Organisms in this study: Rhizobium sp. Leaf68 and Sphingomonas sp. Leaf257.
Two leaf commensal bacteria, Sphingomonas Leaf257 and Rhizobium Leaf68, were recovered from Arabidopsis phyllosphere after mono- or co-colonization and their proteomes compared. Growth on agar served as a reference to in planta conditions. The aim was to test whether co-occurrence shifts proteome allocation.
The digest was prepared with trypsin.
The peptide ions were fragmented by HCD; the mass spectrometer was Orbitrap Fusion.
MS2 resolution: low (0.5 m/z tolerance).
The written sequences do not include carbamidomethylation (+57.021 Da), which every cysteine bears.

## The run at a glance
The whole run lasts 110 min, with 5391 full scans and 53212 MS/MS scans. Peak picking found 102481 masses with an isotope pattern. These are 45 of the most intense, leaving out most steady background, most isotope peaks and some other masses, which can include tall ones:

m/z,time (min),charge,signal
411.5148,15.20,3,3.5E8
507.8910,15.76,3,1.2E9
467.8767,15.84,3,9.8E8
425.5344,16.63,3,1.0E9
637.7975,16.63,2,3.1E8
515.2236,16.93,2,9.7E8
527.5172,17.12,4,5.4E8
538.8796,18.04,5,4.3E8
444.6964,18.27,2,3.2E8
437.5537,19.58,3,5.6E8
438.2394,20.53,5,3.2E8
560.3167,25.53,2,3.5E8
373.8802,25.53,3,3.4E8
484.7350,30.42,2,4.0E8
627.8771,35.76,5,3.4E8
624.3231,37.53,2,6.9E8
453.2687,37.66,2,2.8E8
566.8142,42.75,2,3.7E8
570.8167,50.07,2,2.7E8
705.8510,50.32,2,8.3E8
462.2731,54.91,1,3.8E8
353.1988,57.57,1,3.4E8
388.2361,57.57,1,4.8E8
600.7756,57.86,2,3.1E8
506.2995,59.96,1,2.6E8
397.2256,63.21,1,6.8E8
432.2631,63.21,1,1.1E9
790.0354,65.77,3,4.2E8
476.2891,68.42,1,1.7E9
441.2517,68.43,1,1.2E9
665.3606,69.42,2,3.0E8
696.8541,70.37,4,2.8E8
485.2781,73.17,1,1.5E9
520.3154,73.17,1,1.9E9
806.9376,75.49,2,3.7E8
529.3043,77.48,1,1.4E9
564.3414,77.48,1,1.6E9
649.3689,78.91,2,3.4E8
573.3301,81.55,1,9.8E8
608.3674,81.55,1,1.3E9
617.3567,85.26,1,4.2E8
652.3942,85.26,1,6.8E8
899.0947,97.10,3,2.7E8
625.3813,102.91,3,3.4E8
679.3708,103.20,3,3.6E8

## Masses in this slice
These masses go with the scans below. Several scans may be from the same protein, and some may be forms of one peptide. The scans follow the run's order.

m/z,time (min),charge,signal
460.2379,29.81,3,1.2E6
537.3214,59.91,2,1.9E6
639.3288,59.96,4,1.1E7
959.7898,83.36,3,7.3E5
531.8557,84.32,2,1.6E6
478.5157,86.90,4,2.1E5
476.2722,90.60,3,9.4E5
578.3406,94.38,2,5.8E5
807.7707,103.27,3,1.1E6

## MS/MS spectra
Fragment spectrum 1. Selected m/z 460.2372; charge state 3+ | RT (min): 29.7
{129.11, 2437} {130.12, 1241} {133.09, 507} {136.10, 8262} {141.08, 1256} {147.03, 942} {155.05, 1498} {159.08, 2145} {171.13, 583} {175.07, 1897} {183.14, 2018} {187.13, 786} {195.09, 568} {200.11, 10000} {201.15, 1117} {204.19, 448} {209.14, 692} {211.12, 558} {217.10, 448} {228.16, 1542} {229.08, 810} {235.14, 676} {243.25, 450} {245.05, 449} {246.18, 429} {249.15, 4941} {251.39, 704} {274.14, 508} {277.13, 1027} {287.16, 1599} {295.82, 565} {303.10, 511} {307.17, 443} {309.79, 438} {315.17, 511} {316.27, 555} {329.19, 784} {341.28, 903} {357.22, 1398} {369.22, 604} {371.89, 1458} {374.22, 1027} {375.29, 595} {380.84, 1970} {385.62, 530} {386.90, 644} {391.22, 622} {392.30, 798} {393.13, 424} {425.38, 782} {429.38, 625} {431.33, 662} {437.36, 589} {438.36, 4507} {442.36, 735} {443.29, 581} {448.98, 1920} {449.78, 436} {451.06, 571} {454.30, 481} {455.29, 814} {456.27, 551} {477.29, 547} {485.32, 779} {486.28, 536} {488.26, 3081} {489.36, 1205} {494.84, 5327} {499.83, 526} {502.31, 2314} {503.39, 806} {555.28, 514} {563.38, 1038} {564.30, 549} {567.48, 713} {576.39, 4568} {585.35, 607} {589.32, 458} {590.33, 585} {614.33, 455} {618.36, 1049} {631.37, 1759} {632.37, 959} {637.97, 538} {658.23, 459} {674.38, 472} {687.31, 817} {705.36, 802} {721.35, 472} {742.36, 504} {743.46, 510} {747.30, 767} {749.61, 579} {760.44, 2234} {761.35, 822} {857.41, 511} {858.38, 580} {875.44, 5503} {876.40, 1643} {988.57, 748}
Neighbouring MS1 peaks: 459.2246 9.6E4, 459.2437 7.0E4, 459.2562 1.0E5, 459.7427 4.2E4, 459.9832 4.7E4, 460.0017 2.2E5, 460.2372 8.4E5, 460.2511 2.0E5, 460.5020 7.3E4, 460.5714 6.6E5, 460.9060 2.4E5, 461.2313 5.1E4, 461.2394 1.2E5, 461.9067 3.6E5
Leading candidate: NIYLDEEQRAK (almost certain)
Protein: Pantothenate synthetase (panC, A0ABU5LU38, Sphingomonas sanguinis)
Ion assignments:
mz,ion
200.11,a2 or y2-H2O
136.10,imm(Y)
875.44,y7
494.84,y8++
576.39,y9++
438.36,y7++
129.11,y1-H2O
502.31,y4
760.44,y6
380.84,y6++
631.37,y5
876.40,y7 isotope
228.16,b2
371.89,y6-H2O++
357.22,y3-NH3
374.22,y3
632.37,y5 isotope
147.03,y1
761.35,y6 isotope
485.32,y4-NH3
988.57,y8
391.22,b3
316.27,y5++

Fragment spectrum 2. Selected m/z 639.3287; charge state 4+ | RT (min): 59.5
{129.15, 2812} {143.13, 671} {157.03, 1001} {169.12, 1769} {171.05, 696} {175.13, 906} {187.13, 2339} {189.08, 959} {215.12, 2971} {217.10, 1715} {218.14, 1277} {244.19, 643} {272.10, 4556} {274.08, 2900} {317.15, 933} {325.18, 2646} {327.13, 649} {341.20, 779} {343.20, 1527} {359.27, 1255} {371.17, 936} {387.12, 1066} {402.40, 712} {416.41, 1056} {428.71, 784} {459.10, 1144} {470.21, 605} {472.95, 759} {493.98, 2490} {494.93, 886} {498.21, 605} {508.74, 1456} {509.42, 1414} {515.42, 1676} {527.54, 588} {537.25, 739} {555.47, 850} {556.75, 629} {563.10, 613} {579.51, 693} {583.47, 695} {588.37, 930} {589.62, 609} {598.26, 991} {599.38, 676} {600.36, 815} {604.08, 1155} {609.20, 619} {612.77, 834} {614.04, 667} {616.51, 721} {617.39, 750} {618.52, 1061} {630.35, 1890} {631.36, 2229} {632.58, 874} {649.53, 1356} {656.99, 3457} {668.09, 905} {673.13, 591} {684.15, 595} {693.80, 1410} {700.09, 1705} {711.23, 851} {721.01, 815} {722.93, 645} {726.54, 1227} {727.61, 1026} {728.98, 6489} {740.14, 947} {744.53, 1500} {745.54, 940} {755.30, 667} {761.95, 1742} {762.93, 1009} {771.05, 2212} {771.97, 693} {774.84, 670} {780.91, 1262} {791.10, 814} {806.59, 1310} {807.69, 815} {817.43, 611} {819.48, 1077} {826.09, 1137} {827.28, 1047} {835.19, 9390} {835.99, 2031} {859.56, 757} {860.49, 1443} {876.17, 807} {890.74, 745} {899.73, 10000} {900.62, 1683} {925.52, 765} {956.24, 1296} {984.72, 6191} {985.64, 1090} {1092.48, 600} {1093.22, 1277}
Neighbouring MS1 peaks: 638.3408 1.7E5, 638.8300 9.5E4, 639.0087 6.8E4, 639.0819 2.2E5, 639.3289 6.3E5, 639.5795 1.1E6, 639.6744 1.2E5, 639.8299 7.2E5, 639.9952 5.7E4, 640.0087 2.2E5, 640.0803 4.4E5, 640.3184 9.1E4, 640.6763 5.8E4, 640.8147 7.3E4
Leading candidate: VDGVSEGLEGASRPGHFDGVATVVAK (almost certain)
Protein: Pantothenate synthetase (panC, A0ABU5LU38, Sphingomonas sanguinis)
Ion assignments:
mz,ion
899.73,y18++
835.19,y17++
728.98,y22+++
984.72,y20++
272.10,b3
656.99,y20+++
215.12,b2
129.15,y1-H2O
187.13,a2
771.05,y15++
761.95,y23+++ or y15-H2O++
744.53,y8
649.53,y13++
806.59,y16++
956.24,y19++
416.41,y4
745.54,y8 isotope
371.17,b4
317.15,y3
588.37,y6
859.56,y9
244.19,a3
1092.48,y22++

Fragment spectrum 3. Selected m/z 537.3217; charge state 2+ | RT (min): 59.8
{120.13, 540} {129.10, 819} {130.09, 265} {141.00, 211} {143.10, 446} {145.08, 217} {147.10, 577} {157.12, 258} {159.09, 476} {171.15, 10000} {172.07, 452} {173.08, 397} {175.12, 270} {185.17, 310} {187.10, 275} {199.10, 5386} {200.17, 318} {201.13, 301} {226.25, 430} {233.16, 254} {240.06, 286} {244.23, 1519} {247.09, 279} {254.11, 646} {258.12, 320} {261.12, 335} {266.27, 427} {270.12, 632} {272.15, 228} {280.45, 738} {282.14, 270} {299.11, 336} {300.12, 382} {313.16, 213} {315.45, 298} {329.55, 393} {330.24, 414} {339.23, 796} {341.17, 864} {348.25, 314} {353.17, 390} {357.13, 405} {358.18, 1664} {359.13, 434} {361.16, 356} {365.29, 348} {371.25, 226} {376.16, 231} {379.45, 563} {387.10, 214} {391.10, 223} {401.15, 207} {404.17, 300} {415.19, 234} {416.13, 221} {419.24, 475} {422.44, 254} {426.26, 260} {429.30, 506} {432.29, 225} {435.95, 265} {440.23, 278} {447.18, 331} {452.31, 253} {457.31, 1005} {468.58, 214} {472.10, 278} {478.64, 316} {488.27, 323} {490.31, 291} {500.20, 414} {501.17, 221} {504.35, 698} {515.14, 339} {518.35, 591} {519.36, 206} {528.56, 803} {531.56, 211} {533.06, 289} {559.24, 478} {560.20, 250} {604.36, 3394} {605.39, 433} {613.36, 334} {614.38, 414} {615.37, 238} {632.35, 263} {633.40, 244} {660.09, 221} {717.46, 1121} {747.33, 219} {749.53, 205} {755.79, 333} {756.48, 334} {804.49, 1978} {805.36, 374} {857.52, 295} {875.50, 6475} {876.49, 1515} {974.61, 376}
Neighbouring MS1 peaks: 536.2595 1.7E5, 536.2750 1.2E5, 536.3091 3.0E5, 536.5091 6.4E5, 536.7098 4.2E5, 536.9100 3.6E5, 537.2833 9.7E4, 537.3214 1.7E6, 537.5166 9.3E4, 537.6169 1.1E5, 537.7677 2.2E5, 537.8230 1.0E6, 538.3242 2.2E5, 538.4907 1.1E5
Leading candidate: VVASIFVNPK (almost certain)
Protein: Pantothenate synthetase (panC, A0ABU5LU38, Sphingomonas sanguinis)
Ion assignments:
mz,ion
171.15,a2
875.50,y8
199.10,b2
604.36,y5
804.49,y7
358.18,y3
244.23,y2
876.49,y8 isotope
717.46,y6
457.31,y4
341.17,y3-NH3
129.10,y1-H2O
528.56,precursor-H2O++
339.23,b4-H2O
270.12,b3
147.10,y1
120.13,imm(F)
359.13,y3 isotope
605.39,y5 isotope
357.13,b4
974.61,y9
805.36,y7 isotope
857.52,y8-H2O
440.23,y4-NH3
452.31,b5-H2O

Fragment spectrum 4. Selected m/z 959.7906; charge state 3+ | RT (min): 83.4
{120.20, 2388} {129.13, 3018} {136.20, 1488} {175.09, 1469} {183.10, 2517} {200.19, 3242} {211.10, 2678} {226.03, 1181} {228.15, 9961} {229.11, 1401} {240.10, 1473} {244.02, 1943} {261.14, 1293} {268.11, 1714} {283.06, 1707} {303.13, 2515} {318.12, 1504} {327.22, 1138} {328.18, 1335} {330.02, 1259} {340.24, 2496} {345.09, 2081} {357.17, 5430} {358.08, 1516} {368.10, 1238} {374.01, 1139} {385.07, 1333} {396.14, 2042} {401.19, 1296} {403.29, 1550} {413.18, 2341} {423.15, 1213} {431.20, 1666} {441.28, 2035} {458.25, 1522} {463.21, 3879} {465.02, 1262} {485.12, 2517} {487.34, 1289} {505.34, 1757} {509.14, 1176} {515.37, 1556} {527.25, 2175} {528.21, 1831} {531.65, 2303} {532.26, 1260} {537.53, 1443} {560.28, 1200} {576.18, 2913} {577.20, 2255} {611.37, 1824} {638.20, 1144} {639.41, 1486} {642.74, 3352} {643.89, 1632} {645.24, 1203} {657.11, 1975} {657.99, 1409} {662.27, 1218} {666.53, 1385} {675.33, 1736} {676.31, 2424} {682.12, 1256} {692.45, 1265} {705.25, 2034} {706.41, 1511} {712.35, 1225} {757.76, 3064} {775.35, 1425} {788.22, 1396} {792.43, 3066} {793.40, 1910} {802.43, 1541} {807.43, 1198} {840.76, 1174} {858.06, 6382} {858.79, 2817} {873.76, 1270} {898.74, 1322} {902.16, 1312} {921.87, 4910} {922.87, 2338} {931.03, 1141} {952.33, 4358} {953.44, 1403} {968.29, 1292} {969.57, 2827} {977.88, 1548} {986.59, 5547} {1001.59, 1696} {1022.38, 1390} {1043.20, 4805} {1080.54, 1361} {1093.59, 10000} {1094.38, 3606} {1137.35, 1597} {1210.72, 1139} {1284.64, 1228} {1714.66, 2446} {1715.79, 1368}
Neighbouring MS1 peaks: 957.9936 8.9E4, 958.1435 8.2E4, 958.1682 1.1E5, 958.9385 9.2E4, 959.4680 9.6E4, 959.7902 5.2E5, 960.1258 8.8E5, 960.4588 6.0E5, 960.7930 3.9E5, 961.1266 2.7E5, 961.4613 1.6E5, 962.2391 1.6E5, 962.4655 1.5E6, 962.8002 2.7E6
Leading candidate: LNETSFTIEKPGLYFGQCSELCGAR (almost certain)
Protein: Cytochrome c oxidase subunit 2 (coxB, A0ABU5LV12, Sphingomonas sanguinis)
Ion assignments:
mz,ion
1093.59,y19++
228.15,b2
858.06,y15++
986.59,y17++
357.17,b3
921.87,y16++
1043.20,y18++
952.33,y8
463.21,y4
642.74,y11++
200.19,a2
792.43,y7
576.18,y5
211.10,b2-NH3
303.13,y3
1714.66,y15
120.20,imm(F)
527.25,b5-H2O
705.25,y6
1137.35,y10
458.25,b4
358.08,b3 isotope
136.20,imm(Y)
175.09,y1
775.35,b7-H2O or y7-NH3
953.44,y8 isotope
1715.79,y15 isotope
1080.54,y9
1284.64,y11
1210.72,y21++

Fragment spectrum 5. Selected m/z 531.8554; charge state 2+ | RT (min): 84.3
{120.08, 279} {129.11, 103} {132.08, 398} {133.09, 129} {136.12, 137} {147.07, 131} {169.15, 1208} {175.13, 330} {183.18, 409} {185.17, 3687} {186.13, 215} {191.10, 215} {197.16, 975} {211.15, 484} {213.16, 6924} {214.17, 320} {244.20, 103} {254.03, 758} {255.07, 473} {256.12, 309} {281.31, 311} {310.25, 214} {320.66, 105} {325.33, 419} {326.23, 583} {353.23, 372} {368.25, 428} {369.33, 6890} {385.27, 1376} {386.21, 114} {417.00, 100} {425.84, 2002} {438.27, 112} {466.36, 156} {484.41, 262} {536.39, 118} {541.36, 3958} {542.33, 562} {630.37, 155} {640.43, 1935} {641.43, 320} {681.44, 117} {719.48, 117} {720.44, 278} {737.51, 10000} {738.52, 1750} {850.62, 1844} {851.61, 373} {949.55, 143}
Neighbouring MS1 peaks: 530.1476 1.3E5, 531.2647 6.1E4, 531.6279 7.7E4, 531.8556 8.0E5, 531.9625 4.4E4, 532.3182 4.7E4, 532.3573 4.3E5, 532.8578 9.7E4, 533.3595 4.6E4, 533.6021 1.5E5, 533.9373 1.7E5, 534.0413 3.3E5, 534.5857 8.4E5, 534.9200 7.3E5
Leading candidate: IVLPVGVPIR (almost certain)
Protein: Cytochrome c oxidase subunit 2 (coxB, A0ABU5LV12, Sphingomonas sanguinis)
Ion assignments:
mz,ion
737.51,y7
213.16,b2
369.33,y7++
541.36,y5
185.17,a2
425.84,y8++
640.43,y6
850.62,y8
738.52,y7 isotope
385.27,y3
326.23,b3
542.33,y5 isotope
368.25,y3-NH3
851.61,y8 isotope
175.13,y1
641.43,y6 isotope
720.44,y7-NH3
484.41,y4
466.36,y4-H2O
386.21,y3 isotope

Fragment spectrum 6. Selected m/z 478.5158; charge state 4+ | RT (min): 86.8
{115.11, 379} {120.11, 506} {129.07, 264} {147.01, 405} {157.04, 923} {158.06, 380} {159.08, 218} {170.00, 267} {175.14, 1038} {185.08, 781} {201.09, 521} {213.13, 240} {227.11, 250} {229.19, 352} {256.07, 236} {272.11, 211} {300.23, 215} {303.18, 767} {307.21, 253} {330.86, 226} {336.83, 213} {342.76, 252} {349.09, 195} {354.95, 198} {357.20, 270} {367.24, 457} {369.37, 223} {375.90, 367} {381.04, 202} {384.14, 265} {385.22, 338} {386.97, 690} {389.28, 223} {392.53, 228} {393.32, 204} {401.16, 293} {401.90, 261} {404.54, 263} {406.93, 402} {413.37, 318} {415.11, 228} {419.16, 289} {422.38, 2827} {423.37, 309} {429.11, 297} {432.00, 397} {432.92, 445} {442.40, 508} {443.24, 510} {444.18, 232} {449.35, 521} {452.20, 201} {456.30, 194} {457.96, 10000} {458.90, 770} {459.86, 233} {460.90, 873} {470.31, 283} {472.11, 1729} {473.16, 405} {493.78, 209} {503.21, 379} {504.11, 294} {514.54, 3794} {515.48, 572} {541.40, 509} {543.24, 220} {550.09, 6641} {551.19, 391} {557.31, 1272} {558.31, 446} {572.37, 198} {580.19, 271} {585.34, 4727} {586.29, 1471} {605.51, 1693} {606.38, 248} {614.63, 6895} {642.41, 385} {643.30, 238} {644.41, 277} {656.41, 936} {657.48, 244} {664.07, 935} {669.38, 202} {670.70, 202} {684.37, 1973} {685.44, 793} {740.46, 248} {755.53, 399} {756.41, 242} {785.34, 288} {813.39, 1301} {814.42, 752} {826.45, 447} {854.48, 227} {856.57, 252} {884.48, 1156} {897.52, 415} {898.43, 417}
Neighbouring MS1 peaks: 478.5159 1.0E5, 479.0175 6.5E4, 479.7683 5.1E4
Leading candidate: DREALVEALAALRAEGAR (almost certain)
Protein: Pantothenate synthetase (panC, A0ABU5LU38, Sphingomonas sanguinis)
Ion assignments:
mz,ion
457.96,y9++
614.63,y12++
550.09,y11++
585.34,b5
514.54,y10++
422.38,y8++
684.37,b6
472.11,b4
605.51,y12-H2O++
586.29,b5 isotope
813.39,b7
557.31,a5
884.48,b8
175.14,y1
656.41,a6
664.07,y13++
157.04,y1-H2O
685.44,b6 isotope
303.18,y3
814.42,b7 isotope
473.16,b4 isotope
503.21,y5
401.16,b3
272.11,b2

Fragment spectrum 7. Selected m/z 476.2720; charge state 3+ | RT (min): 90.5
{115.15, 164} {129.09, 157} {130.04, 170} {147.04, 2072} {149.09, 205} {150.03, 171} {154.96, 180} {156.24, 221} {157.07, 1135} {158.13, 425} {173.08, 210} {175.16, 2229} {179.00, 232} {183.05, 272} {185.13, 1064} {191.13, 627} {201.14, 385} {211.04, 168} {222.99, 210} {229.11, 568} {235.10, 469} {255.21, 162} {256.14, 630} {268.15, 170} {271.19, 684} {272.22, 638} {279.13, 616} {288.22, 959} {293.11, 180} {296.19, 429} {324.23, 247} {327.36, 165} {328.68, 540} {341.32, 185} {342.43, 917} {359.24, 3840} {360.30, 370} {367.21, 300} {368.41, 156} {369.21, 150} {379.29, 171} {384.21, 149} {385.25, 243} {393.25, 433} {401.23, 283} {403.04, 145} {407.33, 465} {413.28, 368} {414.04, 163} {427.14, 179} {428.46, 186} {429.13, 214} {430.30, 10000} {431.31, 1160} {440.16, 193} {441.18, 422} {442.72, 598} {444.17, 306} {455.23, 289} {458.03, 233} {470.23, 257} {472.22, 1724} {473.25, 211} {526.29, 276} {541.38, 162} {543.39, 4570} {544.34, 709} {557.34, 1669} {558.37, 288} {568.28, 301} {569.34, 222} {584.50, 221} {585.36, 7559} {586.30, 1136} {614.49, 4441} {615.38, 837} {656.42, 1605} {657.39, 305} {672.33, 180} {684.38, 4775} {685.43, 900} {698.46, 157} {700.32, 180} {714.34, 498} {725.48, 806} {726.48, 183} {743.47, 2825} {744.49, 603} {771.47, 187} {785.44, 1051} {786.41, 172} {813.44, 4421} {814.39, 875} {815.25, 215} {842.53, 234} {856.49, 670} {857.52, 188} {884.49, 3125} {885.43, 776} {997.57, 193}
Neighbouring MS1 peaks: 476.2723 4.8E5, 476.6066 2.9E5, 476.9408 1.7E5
Compared with scan 6, this peptide measures about 484.24 Da lighter. The peaks in common include scan 6's b3, b4, b5, b6, b7, b8 and y1.
Leading candidate: DREALVEALAALR (almost certain)
Protein: Pantothenate synthetase (panC, A0ABU5LU38, Sphingomonas sanguinis)
Ion assignments:
mz,ion
430.30,y4
585.36,b5
684.38,b6
543.39,y5
614.49,y6
813.44,b7
359.24,y3
884.49,b8
743.47,y7
175.16,y1
472.22,b4
557.34,a5
656.42,y12++
431.31,y4 isotope
586.30,b5 isotope
157.07,y1-H2O
785.44,a7
288.22,y2
685.43,b6 isotope
814.39,b7 isotope
615.38,y6 isotope
725.48,y7-H2O
885.43,b8 isotope
544.34,y5 isotope
271.19,y2-NH3
744.49,y7 isotope
442.72,b8++
407.33,b7++
201.14,b3++
360.30,y3 isotope
568.28,b5-NH3
455.23,b4-NH3
401.23,b3
842.53,y8
473.25,b4 isotope
997.57,b9
726.48,y7-H2O isotope

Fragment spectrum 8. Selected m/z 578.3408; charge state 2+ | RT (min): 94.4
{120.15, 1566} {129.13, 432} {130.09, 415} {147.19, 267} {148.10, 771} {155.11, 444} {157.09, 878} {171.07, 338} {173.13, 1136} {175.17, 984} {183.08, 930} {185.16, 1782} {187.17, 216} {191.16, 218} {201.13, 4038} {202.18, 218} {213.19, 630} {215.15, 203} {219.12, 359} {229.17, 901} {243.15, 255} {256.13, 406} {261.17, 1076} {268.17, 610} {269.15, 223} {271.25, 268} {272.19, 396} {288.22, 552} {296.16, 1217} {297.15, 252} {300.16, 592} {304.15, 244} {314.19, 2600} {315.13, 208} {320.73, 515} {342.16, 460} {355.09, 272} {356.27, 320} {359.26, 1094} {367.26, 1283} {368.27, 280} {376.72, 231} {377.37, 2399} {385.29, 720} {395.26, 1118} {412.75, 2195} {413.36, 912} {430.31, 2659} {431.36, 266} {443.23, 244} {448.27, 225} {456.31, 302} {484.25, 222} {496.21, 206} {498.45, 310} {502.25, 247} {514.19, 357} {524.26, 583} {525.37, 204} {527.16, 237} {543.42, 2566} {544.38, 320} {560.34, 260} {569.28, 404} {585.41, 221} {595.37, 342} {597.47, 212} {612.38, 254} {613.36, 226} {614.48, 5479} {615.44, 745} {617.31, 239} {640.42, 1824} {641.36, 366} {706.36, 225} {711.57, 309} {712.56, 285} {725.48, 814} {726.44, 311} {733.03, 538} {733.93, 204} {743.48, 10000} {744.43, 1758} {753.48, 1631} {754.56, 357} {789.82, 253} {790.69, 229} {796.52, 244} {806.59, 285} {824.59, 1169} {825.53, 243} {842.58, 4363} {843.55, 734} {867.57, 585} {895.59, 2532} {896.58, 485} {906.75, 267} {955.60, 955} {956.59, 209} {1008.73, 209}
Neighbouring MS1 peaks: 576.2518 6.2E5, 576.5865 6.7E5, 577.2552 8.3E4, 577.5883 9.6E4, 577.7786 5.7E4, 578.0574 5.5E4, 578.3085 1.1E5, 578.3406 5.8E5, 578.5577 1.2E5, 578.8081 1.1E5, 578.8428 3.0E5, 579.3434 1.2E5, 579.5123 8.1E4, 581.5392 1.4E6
Relative to scan 7, the neutral mass is about 271.13 Da lighter. The peaks in common include scan 7's y1, y2, y3, y4, y5, y6, y7 and y8. Shifted by that mass: scan 7's b4 to 201.13 (b2 here), b5 to 314.19 (b3 here), b6 to 413.36 (b4 here), b8 to 613.36 (b6 here).
Leading candidate: EALVEALAALR (almost certain)
Protein: Pantothenate synthetase (panC, A0ABU5LU38, Sphingomonas sanguinis)
Ion assignments:
mz,ion
743.48,y7
614.48,y6
842.58,y8
201.13,b2
430.31,y4
314.19,b3
543.42,y5
412.75,y8-H2O++
744.43,y7 isotope
296.16,b3-H2O
824.59,y8-H2O
173.13,a2
395.26,b4-H2O
359.26,y3
175.17,y1
955.60,y9
183.08,b2-H2O
413.36,b4
157.09,y1-H2O
725.48,y7-H2O
615.44,y6 isotope
843.55,y8 isotope
385.29,a4
524.26,b5-H2O
288.22,y2
595.37,b6-H2O
544.38,y5 isotope
271.25,y2-NH3
431.36,y4 isotope
613.36,b6
585.41,a6
1008.73,y10-H2O
956.59,y9 isotope

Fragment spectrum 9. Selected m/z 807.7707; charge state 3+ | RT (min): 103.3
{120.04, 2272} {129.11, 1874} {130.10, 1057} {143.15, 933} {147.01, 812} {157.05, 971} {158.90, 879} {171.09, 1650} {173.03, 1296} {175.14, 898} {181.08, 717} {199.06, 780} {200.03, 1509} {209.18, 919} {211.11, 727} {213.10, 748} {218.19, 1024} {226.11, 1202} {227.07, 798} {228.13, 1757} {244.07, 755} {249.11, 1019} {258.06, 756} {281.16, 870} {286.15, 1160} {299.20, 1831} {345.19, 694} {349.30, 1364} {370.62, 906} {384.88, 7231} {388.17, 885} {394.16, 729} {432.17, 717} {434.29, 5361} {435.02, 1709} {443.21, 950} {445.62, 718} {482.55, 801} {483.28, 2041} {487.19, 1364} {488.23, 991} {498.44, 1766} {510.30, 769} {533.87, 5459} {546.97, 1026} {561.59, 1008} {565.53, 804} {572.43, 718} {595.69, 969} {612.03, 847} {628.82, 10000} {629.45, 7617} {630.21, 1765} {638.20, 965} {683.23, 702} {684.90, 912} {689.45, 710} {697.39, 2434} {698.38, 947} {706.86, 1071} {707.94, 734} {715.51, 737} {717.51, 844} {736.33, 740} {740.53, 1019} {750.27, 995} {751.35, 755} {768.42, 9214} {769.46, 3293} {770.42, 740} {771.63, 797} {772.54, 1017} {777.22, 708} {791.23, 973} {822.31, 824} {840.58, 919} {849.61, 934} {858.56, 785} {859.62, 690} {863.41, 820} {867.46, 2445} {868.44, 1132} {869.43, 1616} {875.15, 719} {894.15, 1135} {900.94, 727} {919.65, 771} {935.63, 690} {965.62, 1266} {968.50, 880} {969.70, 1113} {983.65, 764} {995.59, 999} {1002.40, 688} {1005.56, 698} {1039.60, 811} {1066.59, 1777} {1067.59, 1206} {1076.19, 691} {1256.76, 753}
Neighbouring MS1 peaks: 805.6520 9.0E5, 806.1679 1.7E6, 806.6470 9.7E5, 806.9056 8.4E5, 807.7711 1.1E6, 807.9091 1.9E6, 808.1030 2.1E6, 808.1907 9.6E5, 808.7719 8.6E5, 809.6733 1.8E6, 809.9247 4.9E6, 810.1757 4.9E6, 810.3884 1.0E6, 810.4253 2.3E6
Leading candidate: HAFMPIAVQAVPPAQFAAWVAAK (almost certain)
Protein: Cytochrome c oxidase subunit 2 (coxB, A0ABU5LV12, Sphingomonas sanguinis)
Ion assignments:
mz,ion
628.82,y12++
768.42,b7
384.88,b7++
533.87,b10++
434.29,b8++
769.46,b7 isotope
867.46,b8
697.39,b6
120.04,imm(F)
129.11,y1-H2O
1066.59,b10
498.44,b9++
349.30,b6++
487.19,b4
1067.59,b10 isotope
868.44,b8 isotope
218.19,y2
995.59,b9
209.18,b2
388.17,y4
863.41,y8
147.01,y1
919.65,y18++
244.07,b4++
1256.76,y12
432.17,y8++
181.08,a2

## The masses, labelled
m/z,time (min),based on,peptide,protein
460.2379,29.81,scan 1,NIYLDEEQRAK,panC
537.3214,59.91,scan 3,VVASIFVNPK,panC
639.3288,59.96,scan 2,VDGVSEGLEGASRPGHFDGVATVVAK,panC
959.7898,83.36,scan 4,LNETSFTIEKPGLYFGQCSELCGAR,coxB
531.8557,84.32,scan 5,IVLPVGVPIR,coxB
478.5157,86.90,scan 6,DREALVEALAALRAEGAR,panC
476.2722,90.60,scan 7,DREALVEALAALR,panC
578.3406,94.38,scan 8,EALVEALAALR,panC
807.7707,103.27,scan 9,HAFMPIAVQAVPPAQFAAWVAAK,coxB

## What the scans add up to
- Scans 1, 2, 3, 6, 7 and 8: 6 peptides of Pantothenate synthetase (panC, A0ABU5LU38, Sphingomonas sanguinis). These scans cover residues 6-23, 51-60, 109-134 and 188-198 of its 281 residues.
- Scans 4, 5 and 9: 3 peptides of Cytochrome c oxidase subunit 2 (coxB, A0ABU5LV12, Sphingomonas sanguinis). These scans cover residues 244-253 and 281-328 of its 396 residues.